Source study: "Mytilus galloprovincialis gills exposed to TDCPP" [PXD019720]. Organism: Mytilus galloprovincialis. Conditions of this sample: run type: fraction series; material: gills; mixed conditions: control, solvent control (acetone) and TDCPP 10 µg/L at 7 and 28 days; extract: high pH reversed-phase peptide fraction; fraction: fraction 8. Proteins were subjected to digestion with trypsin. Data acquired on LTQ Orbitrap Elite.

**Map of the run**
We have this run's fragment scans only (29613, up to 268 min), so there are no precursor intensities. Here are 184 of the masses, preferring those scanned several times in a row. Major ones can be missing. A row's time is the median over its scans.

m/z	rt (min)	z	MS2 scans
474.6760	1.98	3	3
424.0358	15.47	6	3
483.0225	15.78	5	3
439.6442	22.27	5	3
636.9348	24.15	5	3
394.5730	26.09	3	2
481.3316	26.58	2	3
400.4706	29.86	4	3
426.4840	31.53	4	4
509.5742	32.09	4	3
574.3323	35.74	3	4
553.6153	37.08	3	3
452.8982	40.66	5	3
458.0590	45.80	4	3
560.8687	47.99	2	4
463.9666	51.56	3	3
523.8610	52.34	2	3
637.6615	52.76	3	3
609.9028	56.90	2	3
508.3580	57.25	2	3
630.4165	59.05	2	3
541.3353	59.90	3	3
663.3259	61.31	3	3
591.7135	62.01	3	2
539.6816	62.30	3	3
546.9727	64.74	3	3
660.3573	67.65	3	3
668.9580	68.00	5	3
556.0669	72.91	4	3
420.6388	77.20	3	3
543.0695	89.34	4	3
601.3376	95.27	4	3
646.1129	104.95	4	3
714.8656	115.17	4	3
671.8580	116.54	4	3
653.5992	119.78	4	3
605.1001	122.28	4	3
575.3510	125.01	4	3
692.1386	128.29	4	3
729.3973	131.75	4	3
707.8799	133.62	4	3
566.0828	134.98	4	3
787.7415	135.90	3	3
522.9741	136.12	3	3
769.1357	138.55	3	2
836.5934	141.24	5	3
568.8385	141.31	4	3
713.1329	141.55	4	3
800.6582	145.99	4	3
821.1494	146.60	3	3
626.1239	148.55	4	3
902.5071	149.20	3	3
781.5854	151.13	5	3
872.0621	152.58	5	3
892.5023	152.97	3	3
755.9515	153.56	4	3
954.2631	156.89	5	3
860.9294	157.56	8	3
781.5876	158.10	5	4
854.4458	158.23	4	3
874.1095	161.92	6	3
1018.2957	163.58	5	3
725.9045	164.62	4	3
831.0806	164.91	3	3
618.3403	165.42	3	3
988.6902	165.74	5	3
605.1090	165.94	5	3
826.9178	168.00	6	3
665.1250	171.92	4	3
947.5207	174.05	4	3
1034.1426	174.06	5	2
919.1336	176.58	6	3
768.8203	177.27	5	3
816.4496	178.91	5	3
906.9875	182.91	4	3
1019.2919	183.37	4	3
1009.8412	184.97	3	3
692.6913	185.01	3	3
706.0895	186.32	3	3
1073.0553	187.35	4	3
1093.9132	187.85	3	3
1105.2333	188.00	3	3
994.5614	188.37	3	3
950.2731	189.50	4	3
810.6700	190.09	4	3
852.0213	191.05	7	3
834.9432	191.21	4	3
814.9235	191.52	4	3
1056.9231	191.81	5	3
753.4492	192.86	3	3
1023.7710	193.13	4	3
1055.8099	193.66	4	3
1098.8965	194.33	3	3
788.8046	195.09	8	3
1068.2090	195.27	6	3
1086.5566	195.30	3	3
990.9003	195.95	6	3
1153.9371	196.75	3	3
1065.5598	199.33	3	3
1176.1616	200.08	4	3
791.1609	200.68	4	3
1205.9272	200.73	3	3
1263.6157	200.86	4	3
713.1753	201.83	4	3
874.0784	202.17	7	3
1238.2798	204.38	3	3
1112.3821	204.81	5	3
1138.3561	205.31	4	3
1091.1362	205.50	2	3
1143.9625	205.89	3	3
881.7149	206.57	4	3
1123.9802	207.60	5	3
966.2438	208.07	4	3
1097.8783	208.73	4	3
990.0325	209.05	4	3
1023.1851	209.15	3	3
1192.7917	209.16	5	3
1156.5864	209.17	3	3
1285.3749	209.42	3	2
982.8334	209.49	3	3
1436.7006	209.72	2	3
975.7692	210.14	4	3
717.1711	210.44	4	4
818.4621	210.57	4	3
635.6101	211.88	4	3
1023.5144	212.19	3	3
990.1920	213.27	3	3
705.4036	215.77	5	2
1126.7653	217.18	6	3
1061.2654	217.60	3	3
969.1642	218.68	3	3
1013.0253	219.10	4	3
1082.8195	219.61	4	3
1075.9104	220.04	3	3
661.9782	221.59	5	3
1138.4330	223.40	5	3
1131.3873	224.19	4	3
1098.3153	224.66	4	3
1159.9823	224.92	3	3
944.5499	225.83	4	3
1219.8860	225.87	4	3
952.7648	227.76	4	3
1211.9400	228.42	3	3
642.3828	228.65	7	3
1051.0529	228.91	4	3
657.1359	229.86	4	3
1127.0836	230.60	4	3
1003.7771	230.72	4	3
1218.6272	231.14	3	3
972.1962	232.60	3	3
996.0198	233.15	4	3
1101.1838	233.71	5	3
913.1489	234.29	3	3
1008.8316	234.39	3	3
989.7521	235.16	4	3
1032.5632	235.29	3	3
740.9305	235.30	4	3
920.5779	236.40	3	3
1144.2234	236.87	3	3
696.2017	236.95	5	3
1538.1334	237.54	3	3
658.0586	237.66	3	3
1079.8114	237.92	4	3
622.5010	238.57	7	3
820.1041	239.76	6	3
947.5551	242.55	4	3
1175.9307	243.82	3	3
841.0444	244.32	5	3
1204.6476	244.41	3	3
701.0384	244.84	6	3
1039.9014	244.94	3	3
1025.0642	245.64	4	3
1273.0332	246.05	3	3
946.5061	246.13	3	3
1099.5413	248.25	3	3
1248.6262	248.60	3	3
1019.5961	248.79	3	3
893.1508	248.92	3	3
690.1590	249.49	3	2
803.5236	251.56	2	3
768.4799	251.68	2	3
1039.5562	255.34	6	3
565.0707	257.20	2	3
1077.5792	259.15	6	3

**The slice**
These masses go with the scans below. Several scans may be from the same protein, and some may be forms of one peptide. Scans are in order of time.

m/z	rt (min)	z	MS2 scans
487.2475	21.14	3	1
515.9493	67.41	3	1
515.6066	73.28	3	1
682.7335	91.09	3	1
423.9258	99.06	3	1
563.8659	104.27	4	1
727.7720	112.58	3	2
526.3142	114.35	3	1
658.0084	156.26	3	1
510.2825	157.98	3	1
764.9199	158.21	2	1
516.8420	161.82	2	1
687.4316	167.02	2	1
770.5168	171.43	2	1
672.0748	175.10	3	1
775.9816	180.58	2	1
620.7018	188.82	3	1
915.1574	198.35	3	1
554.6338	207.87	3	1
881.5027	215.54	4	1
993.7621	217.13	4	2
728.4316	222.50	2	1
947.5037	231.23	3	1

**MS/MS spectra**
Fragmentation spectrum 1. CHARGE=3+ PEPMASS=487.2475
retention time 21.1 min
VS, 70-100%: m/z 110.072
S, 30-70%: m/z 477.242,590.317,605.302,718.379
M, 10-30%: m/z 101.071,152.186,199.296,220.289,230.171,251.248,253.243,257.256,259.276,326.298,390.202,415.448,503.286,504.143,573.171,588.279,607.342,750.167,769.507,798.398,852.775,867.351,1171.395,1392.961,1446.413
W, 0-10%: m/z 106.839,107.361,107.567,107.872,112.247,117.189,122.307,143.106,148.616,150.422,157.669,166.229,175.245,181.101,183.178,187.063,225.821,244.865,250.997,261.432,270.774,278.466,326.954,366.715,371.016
Fragment assignments:
- Q immonium, 101.071
- H immonium, 110.072
- cleaved tag, 230.171
- b1, 390.202
- y5, 477.242
- b2, 503.286
- y6-NH3, 588.279
- b3, 590.317
- y6, 605.302
- b4, 718.379
Potential peptides:
#1 (+229.16)-C(+57.02)LSQHQGTSGR [99%]
From: DRBM domain-containing protein (MGAL_10B036641, A0A8B6D977)

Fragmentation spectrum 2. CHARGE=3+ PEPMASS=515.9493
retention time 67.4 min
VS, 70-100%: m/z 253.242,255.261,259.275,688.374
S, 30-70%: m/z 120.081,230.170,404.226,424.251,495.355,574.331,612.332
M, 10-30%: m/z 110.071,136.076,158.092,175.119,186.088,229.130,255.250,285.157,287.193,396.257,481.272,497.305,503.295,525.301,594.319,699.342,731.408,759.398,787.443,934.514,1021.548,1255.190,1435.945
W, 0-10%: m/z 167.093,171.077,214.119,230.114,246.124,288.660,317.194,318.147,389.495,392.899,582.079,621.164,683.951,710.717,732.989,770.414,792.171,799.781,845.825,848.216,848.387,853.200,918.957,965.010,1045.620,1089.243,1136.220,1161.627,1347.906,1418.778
Fragment assignments:
- H immonium, 110.071
- F immonium, 120.081
- y1-NH3, 158.092
- y1, 175.119
- int(NA), 186.088
- int(VN), 214.119
- y2-NH3, 229.130
- int(SAA), 230.114
- cleaved tag, 230.170
- int(VNA), 285.157
- b1, 287.193
- y3, 317.194
- a2, 396.257
- y4, 404.226
- b2, 424.251
- a3, 497.305
- y5, 503.295
- b3, 525.301
- y6, 574.331
- b4-H2O, 594.319
- b4, 612.332
- y7, 688.374
- a5, 731.408
- b5, 759.398
- y8-NH3, 770.414
- y8, 787.443
- y9, 934.514
- y10, 1021.548
Potential peptides:
#1 (+229.16)-GHTSFVNAVSAAR [99%]
From: U5 small nuclear ribonucleoprotein 40 kDa protein (MGAL_10B092285A, A0A8B6GZM8)

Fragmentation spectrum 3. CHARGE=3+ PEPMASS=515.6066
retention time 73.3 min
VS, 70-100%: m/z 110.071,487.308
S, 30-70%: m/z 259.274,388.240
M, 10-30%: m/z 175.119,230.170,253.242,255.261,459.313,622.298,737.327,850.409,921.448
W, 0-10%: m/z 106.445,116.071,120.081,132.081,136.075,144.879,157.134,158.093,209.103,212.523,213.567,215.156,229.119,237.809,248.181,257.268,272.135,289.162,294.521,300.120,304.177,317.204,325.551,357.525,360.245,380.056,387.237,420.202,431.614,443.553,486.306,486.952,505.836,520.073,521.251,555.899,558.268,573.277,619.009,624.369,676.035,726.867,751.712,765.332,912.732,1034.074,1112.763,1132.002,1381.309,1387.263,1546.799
Fragment assignments:
- H immonium, 110.071
- y1-NH3, 158.093
- y1, 175.119
- int(HA), 209.103
- int(LD), 229.119
- cleaved tag, 230.170
- y3-NH3, 272.135
- y3, 289.162
- b1, 317.204
- a2, 360.245
- b2, 388.240
- y4, 420.202
- a3, 459.313
- b3, 487.308
- y5, 521.251
- y6, 622.298
- b4, 624.369
- y7, 737.327
- y8, 850.409
- y9, 921.448
Potential peptides:
#1 (+229.16)-SAVHALDTTMGGR [99%]
From: Anaphase-promoting complex subunit 4-like WD40 domain-containing protein (MGAL_10B028271, A0A8B6BXY5)

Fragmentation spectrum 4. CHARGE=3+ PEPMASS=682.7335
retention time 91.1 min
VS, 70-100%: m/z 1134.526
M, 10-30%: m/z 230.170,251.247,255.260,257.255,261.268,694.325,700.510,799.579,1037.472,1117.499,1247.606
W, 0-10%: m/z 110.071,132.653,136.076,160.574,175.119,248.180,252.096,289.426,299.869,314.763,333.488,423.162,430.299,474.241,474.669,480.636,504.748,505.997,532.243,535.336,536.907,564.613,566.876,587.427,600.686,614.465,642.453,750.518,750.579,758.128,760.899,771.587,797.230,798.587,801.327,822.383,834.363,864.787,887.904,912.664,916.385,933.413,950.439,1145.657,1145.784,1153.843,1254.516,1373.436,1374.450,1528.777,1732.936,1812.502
Fragment assignments:
- Y immonium, 136.076
- y1, 175.119
- cleaved tag, 230.170
- y4, 474.241
- b1, 587.427
- y6, 694.325
- b2, 700.510
- a3, 771.587
- b3, 799.579
- y7, 822.383
- b4, 912.664
- y8-NH3, 933.413
- y8, 950.439
- y9, 1037.472
- y10-NH3, 1117.499
- y10, 1134.526
- y11, 1247.606
Potential peptides:
#1 (+229.16)-K(+229.16)LVIPSQQGYGNQR [99%]
From: peptidylprolyl isomerase (MGAL_10B081786, A0A8B6C2S6)

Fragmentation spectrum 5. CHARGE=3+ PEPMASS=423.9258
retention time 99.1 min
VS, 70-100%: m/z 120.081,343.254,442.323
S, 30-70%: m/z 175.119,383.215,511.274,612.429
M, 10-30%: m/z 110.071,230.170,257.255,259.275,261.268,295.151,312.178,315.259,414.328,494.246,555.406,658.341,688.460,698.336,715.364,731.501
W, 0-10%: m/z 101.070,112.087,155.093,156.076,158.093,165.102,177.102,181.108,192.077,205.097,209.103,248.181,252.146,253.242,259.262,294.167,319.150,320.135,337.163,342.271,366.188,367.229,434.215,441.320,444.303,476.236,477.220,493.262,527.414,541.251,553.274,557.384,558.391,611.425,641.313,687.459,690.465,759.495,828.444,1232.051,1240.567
Fragment assignments:
- Q immonium, 101.070
- H immonium, 110.071
- R-NH3 immonium, 112.087
- F immonium, 120.081
- y1-NH3, 158.093
- y1, 175.119
- int(GF-CO), 177.102
- int(AH-CO), 181.108
- int(GF), 205.097
- int(AH), 209.103
- cleaved tag, 230.170
- y2-H2O, 294.167
- y2-NH3, 295.151
- y2, 312.178
- a1, 315.259
- int(QAH), 337.163
- b1, 343.254
- y3-NH3, 366.188
- y3, 383.215
- a2, 414.328
- b2, 442.323
- y4-H2O, 493.262
- y4-NH3, 494.246
- y4, 511.274
- a3, 527.414
- b3, 555.406
- b4, 612.429
- y5-NH3, 641.313
- y5, 658.341
- y6-NH3, 698.336
- y6, 715.364
- a5, 731.501
- b5, 759.495
- y7, 828.444
Potential peptides:
#1 (+229.16)-LVIGFQAHR [99%]
From: Translation initiation factor 4E (MGAL_10B077300, A0A8B6BYL3)

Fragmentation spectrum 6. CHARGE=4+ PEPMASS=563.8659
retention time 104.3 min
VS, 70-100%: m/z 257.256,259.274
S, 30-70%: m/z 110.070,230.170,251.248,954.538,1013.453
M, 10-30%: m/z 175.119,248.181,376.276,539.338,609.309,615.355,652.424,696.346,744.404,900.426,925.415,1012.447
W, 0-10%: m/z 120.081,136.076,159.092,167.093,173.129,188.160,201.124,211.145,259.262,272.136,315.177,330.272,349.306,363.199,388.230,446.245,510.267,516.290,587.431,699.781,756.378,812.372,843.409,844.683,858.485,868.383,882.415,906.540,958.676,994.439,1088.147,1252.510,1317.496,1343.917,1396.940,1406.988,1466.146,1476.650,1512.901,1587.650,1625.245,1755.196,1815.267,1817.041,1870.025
Fragment assignments:
- y1, 175.119
- cleaved tag, 230.170
- y3-NH3, 272.136
- y4, 388.230
- y5, 516.290
- b1, 587.431
- y6, 615.355
- y7, 744.404
- y9, 954.538
Potential peptides:
#1 (+229.16)-K(+229.16)ILQK(+229.16)PIEVQVGGR [90%]
From: Probable ATP-dependent RNA helicase DDX46 (MGAL_10B004034, A0A8B6EF07)

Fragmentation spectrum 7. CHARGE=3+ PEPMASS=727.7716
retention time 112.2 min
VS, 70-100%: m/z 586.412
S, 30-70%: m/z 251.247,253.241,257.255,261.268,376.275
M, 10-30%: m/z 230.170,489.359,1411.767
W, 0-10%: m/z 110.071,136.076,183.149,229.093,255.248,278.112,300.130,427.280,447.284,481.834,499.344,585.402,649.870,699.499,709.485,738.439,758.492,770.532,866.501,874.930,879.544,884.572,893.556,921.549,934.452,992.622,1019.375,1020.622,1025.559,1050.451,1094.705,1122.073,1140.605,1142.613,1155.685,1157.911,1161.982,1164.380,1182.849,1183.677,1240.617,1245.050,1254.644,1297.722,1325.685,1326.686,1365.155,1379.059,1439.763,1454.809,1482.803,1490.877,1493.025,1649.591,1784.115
Fragment assignments:
- Y immonium, 136.076
- int(NN), 229.093
- cleaved tag, 230.170
- int(NY), 278.112
- int(NNA), 300.130
- y1, 376.275
- y2, 489.359
- y3, 586.412
- y4, 699.499
- b3, 758.492
- y5, 770.532
- y6, 884.572
- a4, 893.556
- b4, 921.549
- a5, 992.622
- b5, 1020.622
- a6, 1155.685
- b6, 1183.677
- b7, 1297.722
- b8, 1411.767
- a9, 1454.809
- b9, 1482.803
Potential peptides:
#1 (+229.16)-GK(+229.16)NYVYNNAIPIK(+229.16) [99%]
From: Niemann-Pick C2 protein (MGAL_10B001793, A0A8B6F0S7)

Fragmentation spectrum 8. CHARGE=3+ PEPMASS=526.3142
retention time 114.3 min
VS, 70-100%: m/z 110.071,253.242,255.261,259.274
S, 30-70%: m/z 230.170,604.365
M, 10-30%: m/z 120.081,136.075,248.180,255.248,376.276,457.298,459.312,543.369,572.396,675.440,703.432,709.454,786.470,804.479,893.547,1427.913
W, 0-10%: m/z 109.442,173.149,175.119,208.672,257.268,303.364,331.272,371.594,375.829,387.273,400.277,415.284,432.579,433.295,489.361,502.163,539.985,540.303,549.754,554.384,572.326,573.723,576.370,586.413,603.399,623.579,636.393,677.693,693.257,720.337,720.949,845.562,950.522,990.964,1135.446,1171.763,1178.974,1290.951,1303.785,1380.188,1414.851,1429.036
Fragment assignments:
- H immonium, 110.071
- F immonium, 120.081
- cleaved tag, 230.170
- y1, 376.276
- b2, 400.277
- b3, 457.298
- y2-CH4SO, 459.312
- y3-CH4SO, 572.396
- a4, 576.370
- b4, 604.365
- y3, 636.393
- a5, 675.440
- b5, 703.432
- y4-CH4SO, 709.454
- b6-H2O, 786.470
- b6, 804.479
Potential peptides:
#1 (+229.16)-VAGFVTHLM(+15.99)K(+229.16) [99%]
From: Small ribosomal subunit protein eS17 (MGAL_10B054150, A0A8B6CSI5)

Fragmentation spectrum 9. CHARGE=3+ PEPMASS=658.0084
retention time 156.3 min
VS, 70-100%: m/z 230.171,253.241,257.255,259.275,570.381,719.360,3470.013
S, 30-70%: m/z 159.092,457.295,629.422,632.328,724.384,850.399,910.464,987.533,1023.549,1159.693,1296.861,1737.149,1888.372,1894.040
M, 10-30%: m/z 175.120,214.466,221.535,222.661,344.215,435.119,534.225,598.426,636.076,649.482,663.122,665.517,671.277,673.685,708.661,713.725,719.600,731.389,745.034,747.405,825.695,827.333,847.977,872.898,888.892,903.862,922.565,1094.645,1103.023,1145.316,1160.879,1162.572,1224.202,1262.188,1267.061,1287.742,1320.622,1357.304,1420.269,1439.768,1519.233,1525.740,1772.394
Fragment assignments:
- W immonium, 159.092
- y1, 175.120
- cleaved tag, 230.171
- b4, 632.328
- b5, 719.360
- y6, 724.384
- b6, 850.399
- y7, 910.464
- y8, 1023.549
- y12, 1439.768
Potential peptides:
#1 (+229.16)-DMGVSMVIWANHNLR [99%]
From: phosphoenolpyruvate mutase (MGAL_10B037203, A0A8B6HP01)

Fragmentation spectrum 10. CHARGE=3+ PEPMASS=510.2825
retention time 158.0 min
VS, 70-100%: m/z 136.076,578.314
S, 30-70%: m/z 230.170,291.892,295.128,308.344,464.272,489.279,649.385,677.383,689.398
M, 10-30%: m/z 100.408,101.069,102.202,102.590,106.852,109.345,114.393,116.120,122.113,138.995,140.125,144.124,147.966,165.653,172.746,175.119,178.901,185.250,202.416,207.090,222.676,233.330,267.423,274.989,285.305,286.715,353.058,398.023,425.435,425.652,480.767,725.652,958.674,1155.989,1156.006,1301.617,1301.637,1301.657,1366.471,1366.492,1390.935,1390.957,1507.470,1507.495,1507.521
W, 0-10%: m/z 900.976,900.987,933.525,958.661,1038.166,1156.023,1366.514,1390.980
Fragment assignments:
- Y immonium, 136.076
- y1, 175.119
- cleaved tag, 230.170
- b2, 464.272
- y4, 489.279
- b3, 578.314
- a4, 649.385
- b4, 677.383
- y6, 689.398
- y8-H2O, 933.525
Potential peptides:
#1 (+229.16)-SFNVYSIISNR [98%]
From: TLDc domain-containing protein (AM593_06913, A0A3L5TRR6)

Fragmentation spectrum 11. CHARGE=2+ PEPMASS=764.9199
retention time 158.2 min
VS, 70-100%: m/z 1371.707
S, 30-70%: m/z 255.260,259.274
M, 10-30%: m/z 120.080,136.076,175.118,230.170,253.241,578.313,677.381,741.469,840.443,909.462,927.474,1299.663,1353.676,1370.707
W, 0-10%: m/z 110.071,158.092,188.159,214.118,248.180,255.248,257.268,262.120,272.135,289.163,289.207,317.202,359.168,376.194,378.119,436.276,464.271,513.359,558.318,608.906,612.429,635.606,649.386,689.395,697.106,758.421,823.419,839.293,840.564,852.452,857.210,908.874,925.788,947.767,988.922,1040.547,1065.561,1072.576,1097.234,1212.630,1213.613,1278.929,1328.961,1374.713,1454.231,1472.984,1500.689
Same neutral mass as scan 10, in a different charge state and at about the same time. The peaks in common include scan 10's b2, b3, b4, y1 and y6.
Fragment assignments:
- F immonium, 120.080
- Y immonium, 136.076
- y1-NH3, 158.092
- y1, 175.118
- cleaved tag, 230.170
- y2-NH3, 272.135
- y2, 289.163
- a1, 289.207
- b1, 317.202
- y3-NH3, 359.168
- y3, 376.194
- a2, 436.276
- b2, 464.271
- b3, 578.313
- a4, 649.386
- b4, 677.381
- y6, 689.395
- b5-NH3, 823.419
- b5, 840.443
- y7, 852.452
- b6-H2O, 909.462
- b6, 927.474
- b7, 1040.547
- y9, 1065.561
- y10, 1212.630
Potential peptides:
#1 (+229.16)-SFNVYSIISNR [99%]
From: TLDc domain-containing protein (AM593_06913, A0A3L5TRR6)

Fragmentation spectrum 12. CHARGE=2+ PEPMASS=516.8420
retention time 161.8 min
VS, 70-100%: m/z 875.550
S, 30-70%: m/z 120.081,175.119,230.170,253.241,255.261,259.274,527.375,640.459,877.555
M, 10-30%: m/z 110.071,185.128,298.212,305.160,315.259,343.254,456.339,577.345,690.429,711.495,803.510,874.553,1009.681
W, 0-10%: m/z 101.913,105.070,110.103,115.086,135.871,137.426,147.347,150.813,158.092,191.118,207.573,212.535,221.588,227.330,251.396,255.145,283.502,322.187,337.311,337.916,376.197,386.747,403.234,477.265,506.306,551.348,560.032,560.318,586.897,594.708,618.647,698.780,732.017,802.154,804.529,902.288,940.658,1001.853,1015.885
Fragment assignments:
- F immonium, 120.081
- y1-NH3, 158.092
- y1, 175.119
- cleaved tag, 230.170
- int(LAL), 298.212
- y2-NH3, 305.160
- a1, 315.259
- y2, 322.187
- b1, 343.254
- y3-NH3, 376.197
- int(ALAF), 403.234
- b2, 456.339
- y4, 506.306
- b3, 527.375
- y5-NH3, 560.318
- y5, 577.345
- b4, 640.459
- y6, 690.429
- b5, 711.495
Potential peptides:
#1 (+229.16)-LLALAFR [99%]
From: Prohibitin (MGAL_10B041228, A0A8B6G5S6)

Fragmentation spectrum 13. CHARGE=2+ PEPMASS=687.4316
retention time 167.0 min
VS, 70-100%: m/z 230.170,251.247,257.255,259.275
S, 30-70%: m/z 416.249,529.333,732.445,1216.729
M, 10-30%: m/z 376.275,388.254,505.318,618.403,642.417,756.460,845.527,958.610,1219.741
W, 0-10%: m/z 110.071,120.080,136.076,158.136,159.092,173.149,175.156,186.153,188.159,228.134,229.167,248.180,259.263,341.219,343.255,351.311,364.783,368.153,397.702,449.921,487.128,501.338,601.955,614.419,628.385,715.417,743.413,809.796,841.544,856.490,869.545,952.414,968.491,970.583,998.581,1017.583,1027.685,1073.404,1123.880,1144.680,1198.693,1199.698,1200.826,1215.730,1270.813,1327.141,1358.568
Fragment assignments:
- W immonium, 159.092
- cleaved tag, 230.170
- int(LIN), 341.219
- y1, 376.275
- a1, 388.254
- b1, 416.249
- a2, 501.338
- y2, 505.318
- b2, 529.333
- a3, 614.419
- y3, 618.403
- b3, 642.417
- y4-NH3, 715.417
- y4, 732.445
- b4, 756.460
- a5, 841.544
- y5, 845.527
- b5, 869.545
- y6, 958.610
- b6, 998.581
Potential peptides:
#1 (+229.16)-WLINLEK(+229.16) [99%]
From: Translation initiation factor 4E (MGAL_10B077300, A0A8B6BYL3)

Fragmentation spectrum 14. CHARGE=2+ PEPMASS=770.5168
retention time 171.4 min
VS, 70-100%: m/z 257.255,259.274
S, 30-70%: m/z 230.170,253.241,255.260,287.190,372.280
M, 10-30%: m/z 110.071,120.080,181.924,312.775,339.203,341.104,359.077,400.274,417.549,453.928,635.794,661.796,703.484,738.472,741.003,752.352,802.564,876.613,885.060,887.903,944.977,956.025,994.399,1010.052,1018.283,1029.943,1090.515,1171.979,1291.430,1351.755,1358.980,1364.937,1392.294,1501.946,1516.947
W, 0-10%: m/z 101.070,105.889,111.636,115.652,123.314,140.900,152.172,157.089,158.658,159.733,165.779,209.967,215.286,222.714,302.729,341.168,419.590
Fragment assignments:
- Q immonium, 101.070
- cleaved tag, 230.170
- b1, 287.190
- a2, 372.280
- b2, 400.274
- y4, 703.484
- b5, 738.472
- y5, 802.564
Potential peptides:
#1 (+229.16)-GIPQIVLLTK(+229.16) [85%]
#2 other [15%]
From: a variant or close relative of TLDc domain-containing protein (AM593_06913, A0A3L5TRR6)

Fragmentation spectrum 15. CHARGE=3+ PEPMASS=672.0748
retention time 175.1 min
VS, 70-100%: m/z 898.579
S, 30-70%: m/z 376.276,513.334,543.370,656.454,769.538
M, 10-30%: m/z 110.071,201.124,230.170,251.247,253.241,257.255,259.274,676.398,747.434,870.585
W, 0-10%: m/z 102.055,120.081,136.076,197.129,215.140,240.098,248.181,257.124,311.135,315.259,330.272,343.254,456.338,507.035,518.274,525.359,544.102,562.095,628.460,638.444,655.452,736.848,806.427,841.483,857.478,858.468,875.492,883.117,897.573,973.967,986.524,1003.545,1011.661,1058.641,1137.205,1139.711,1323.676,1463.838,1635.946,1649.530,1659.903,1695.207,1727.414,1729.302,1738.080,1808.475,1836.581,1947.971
Fragment assignments:
- E immonium, 102.055
- H immonium, 110.071
- Y immonium, 136.076
- int(LS), 201.124
- cleaved tag, 230.170
- int(QQ), 257.124
- a1, 315.259
- b1, 343.254
- y1, 376.276
- b2, 456.338
- y2, 513.334
- b3-H2O, 525.359
- b3, 543.370
- a4, 628.460
- b4-H2O, 638.444
- b4, 656.454
- y3, 676.398
- y4, 747.434
- b5, 769.538
- y5-NH3, 858.468
- a6, 870.585
- y5, 875.492
- b6, 898.579
- y6-NH3, 986.524
- y6, 1003.545
- b7, 1011.661
Potential peptides:
#1 (+229.16)-LLSLLEIQQAYHK(+229.16) [99%]
From: Rho GTPase-activating protein 17/44 (MGAL_10B048851, A0A8B6CSD0)

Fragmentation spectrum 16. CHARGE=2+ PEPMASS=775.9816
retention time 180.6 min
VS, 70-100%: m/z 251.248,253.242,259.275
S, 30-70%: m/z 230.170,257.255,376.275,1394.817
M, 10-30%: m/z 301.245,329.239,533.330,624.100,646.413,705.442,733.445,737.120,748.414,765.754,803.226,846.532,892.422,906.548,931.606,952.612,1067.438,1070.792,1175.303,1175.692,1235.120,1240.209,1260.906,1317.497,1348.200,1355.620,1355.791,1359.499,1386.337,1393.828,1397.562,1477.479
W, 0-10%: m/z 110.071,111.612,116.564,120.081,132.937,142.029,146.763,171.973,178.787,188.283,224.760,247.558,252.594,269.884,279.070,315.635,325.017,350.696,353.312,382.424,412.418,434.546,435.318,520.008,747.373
Fragment assignments:
- F immonium, 120.081
- cleaved tag, 230.170
- a1, 301.245
- b1, 329.239
- y1, 376.275
- b3, 533.330
- b4, 646.413
- y4, 705.442
- b5, 733.445
- b6, 846.532
- b9, 1175.692
Potential peptides:
#1 (+229.16)-VFGISLITDK(+229.16) [80%]
#2 other [20%]
From: Purine nucleoside phosphorylase (MGAL_10B042013, A0A8B6BZ66), if the peptide is right

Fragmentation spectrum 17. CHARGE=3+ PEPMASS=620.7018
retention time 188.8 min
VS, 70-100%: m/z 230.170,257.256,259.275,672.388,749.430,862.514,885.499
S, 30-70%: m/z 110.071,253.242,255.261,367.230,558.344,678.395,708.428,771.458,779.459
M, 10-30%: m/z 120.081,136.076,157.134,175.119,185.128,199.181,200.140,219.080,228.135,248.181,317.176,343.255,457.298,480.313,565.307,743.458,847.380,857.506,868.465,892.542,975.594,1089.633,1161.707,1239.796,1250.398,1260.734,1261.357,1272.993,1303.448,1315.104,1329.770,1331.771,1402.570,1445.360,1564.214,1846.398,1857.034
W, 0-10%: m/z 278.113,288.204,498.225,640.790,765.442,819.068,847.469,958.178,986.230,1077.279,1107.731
Fragment assignments:
- Y immonium, 136.076
- y1, 175.119
- cleaved tag, 230.170
- y2, 288.204
- b1, 343.255
- b2, 457.298
- b3, 558.344
- y4, 565.307
- b4, 672.388
- y5, 678.395
- a5, 743.458
- y6, 749.430
- b5, 771.458
- a6, 857.506
- y7, 862.514
- b6-NH3, 868.465
- b6, 885.499
- y8, 975.594
- y9, 1089.633
Potential peptides:
#1 (+229.16)-INTNVNILALYNLR [99%]
From: TLDc domain-containing protein (AM593_06913, A0A3L5TRR6)

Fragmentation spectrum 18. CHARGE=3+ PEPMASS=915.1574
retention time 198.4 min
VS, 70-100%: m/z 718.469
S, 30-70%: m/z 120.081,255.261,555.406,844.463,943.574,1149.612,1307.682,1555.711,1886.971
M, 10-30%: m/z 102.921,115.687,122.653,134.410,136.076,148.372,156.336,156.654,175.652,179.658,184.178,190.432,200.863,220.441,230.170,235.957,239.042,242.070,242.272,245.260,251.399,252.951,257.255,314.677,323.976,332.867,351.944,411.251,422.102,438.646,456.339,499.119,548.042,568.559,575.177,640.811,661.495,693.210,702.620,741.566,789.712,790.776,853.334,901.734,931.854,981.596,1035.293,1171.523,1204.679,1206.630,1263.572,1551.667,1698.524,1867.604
Fragment assignments:
- F immonium, 120.081
- Y immonium, 136.076
- cleaved tag, 230.170
- b2, 456.339
- b3, 555.406
- b4, 718.469
- y6, 844.463
- b7, 943.574
- y9, 1149.612
- b9, 1204.679
- y10, 1206.630
- y11, 1307.682
Potential peptides:
#1 (+229.16)-LLVYPGAFNMTTGPAHWELLQR [90%]
From: omega-amidase (MGAL_10B002914, A0A8B6EJM8)

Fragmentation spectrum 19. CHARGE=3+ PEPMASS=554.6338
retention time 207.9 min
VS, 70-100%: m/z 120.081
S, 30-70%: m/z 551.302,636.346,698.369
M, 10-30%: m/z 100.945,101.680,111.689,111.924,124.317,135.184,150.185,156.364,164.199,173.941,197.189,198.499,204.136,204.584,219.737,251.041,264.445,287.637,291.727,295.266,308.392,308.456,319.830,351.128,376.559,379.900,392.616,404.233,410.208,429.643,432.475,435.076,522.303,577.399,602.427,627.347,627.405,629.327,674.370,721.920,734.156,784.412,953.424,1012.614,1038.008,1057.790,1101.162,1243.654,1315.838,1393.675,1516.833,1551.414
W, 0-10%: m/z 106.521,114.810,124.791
Fragment assignments:
- F immonium, 120.081
- b2, 404.233
- y4, 522.303
- b3, 551.302
- y5, 636.346
- b4, 698.369
Potential peptides:
#1 (+229.16)-SSFFNTLNSLFR [45%]
#2 (+229.16)-SSFFNTINSIFR [45%]
Mass alone cannot separate the I and L versions.
From: TLDc domain-containing protein (AM593_06913, A0A3L5TRR6)

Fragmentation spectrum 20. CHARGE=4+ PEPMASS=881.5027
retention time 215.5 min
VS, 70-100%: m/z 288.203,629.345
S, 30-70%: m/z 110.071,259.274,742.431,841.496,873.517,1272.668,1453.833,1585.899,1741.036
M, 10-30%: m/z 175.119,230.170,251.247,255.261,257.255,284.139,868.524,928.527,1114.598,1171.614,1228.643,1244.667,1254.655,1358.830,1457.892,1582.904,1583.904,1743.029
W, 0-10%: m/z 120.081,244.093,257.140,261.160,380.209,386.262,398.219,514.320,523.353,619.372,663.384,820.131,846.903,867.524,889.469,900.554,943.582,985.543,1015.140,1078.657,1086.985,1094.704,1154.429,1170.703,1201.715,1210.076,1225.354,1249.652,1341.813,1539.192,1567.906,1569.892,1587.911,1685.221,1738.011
Fragment assignments:
- H immonium, 110.071
- F immonium, 120.081
- y1, 175.119
- cleaved tag, 230.170
- int(QD), 244.093
- int(FL), 261.160
- int(PW), 284.139
- y2, 288.203
- b2, 386.262
- int(HFL), 398.219
- b3, 514.320
- b4, 629.345
- y5, 663.384
- b5, 742.431
- b6, 841.496
- int(PWVQK(+229.16)), 868.524
- y7, 873.517
- b7, 928.527
- b8, 985.543
- b9, 1114.598
- b10, 1171.614
- a11, 1244.667
- b11-H2O, 1254.655
- b11, 1272.668
- y9-NH3, 1341.813
- y9, 1358.830
- y10, 1457.892
- y12, 1741.036
Potential peptides:
#1 (+229.16)-GVQDIVSGEGTHFLIPWVQK(+229.16)PIIFDIR [99%]
From: Prohibitin (MGAL_10B041228, A0A8B6G5S6)

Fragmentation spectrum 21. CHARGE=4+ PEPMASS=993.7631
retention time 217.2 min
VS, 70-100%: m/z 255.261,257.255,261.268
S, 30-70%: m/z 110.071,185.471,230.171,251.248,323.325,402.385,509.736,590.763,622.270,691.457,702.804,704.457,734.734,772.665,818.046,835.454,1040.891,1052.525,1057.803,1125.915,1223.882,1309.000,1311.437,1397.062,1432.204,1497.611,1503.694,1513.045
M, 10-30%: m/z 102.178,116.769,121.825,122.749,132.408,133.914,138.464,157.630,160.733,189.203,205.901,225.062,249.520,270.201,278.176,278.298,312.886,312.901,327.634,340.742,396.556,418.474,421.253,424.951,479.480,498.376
Fragment assignments: no assignments
Potential peptides: unassigned

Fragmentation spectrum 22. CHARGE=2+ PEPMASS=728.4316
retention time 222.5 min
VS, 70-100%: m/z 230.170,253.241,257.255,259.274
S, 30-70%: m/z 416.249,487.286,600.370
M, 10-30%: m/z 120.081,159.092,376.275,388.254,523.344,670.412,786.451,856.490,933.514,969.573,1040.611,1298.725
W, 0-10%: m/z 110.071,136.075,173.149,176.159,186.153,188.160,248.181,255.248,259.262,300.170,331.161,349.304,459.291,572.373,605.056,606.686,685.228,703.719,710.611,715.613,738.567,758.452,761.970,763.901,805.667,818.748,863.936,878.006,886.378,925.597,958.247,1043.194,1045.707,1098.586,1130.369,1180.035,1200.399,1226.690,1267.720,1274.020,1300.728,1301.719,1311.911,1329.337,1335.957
Fragment assignments:
- F immonium, 120.081
- W immonium, 159.092
- cleaved tag, 230.170
- y1, 376.275
- a1, 388.254
- b1, 416.249
- a2, 459.291
- b2, 487.286
- y2, 523.344
- a3, 572.373
- b3, 600.370
- y3, 670.412
- a4, 758.452
- b4, 786.451
- y4, 856.490
- b5, 933.514
- y5, 969.573
- y6, 1040.611
Potential peptides:
#1 (+229.16)-WALWFFK(+229.16) [99%]
From: Translation initiation factor 4E (MGAL_10B077300, A0A8B6BYL3)

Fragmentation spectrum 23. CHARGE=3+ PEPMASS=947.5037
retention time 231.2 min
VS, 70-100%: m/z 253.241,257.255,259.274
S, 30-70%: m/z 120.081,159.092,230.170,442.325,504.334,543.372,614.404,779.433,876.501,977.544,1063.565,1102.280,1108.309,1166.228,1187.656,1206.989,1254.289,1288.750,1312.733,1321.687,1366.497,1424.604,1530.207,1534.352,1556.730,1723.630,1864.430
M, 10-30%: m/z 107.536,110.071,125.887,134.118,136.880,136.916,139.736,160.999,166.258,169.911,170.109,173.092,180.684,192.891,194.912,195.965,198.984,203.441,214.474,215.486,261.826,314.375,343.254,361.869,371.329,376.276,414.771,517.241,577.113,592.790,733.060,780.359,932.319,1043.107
Fragment assignments:
- H immonium, 110.071
- F immonium, 120.081
- W immonium, 159.092
- cleaved tag, 230.170
- b1, 343.254
- y1, 376.276
- b2, 442.325
- y2, 504.334
- b3, 543.372
- b4, 614.404
- b6, 876.501
- b7, 977.544
- y8, 1187.656
Potential peptides:
#1 (+229.16)-LVTAFDTVEDFWGLYNHVQK(+229.16) [90%]
From: Translation initiation factor 4E (MGAL_10B077300, A0A8B6BYL3)

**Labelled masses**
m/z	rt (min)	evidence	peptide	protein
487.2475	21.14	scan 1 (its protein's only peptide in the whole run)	(+229.16)-C(+57.02)LSQHQGTSGR	DRBM domain-containing protein (A0A8B6D977) (rests on one peptide)
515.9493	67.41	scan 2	(+229.16)-GHTSFVNAVSAAR	U5 small nuclear ribonucleoprotein 40 kDa protein (A0A8B6GZM8)
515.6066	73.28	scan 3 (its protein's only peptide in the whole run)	(+229.16)-SAVHALDTTMGGR	Anaphase-promoting complex subunit 4-like WD40 domain-containing protein (A0A8B6BXY5) (rests on one peptide)
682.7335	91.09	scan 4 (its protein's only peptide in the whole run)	(+229.16)-K(+229.16)LVIPSQQGYGNQR	peptidylprolyl isomerase (A0A8B6C2S6) (rests on one peptide)
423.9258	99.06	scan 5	(+229.16)-LVIGFQAHR	Translation initiation factor 4E (A0A8B6BYL3)
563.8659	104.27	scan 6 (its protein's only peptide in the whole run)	(+229.16)-K(+229.16)ILQK(+229.16)PIEVQVGGR	Probable ATP-dependent RNA helicase DDX46 (A0A8B6EF07) (rests on one peptide)
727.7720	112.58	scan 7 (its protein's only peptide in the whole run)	(+229.16)-GK(+229.16)NYVYNNAIPIK(+229.16)	Niemann-Pick C2 protein (A0A8B6F0S7) (rests on one peptide)
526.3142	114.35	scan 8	(+229.16)-VAGFVTHLM(+15.99)K(+229.16)	Small ribosomal subunit protein eS17 (A0A8B6CSI5)
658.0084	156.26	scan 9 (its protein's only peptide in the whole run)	(+229.16)-DMGVSMVIWANHNLR	phosphoenolpyruvate mutase (A0A8B6HP01) (rests on one peptide)
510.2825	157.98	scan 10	(+229.16)-SFNVYSIISNR	TLDc domain-containing protein (A0A3L5TRR6)
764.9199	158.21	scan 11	(+229.16)-SFNVYSIISNR	TLDc domain-containing protein (A0A3L5TRR6)
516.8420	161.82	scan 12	(+229.16)-LLALAFR	Prohibitin (A0A8B6G5S6)
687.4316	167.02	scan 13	(+229.16)-WLINLEK(+229.16)	Translation initiation factor 4E (A0A8B6BYL3)
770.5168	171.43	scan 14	(+229.16)-GIPQIVLLTK(+229.16)	a variant or close relative of TLDc domain-containing protein (A0A3L5TRR6)
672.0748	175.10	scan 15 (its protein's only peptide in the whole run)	(+229.16)-LLSLLEIQQAYHK(+229.16)	Rho GTPase-activating protein 17/44 (A0A8B6CSD0) (rests on one peptide)
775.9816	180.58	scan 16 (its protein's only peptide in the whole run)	(+229.16)-VFGISLITDK(+229.16) (uncertain)	Purine nucleoside phosphorylase (A0A8B6BZ66), if the peptide is right (rests on one peptide)
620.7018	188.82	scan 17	(+229.16)-INTNVNILALYNLR	TLDc domain-containing protein (A0A3L5TRR6)
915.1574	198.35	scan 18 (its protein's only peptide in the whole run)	(+229.16)-LLVYPGAFNMTTGPAHWELLQR	omega-amidase (A0A8B6EJM8) (rests on one peptide)
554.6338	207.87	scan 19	(+229.16)-SSFFNTLNSLFR (I or L uncertain)	TLDc domain-containing protein (A0A3L5TRR6)
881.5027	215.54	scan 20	(+229.16)-GVQDIVSGEGTHFLIPWVQK(+229.16)PIIFDIR	Prohibitin (A0A8B6G5S6)
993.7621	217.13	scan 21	unlabelled	-
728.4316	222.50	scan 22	(+229.16)-WALWFFK(+229.16)	Translation initiation factor 4E (A0A8B6BYL3)
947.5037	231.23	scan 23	(+229.16)-LVTAFDTVEDFWGLYNHVQK(+229.16)	Translation initiation factor 4E (A0A8B6BYL3)

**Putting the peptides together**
- Scans 5, 13, 22 and 23: 4 peptides of Translation initiation factor 4E (MGAL_10B077300, A0A8B6BYL3). These scans cover residues 729-735, 748-767, 799-805 and 879-887 of its 903 residues.
- Scans 10, 11, 14, 17 and 19: 4 peptides of TLDc domain-containing protein (AM593_06913, A0A3L5TRR6) or of its close relatives.
- Scans 12 and 20: 2 peptides of Prohibitin (MGAL_10B041228, A0A8B6G5S6). These scans cover residues 42-68 and 221-227 of its 270 residues.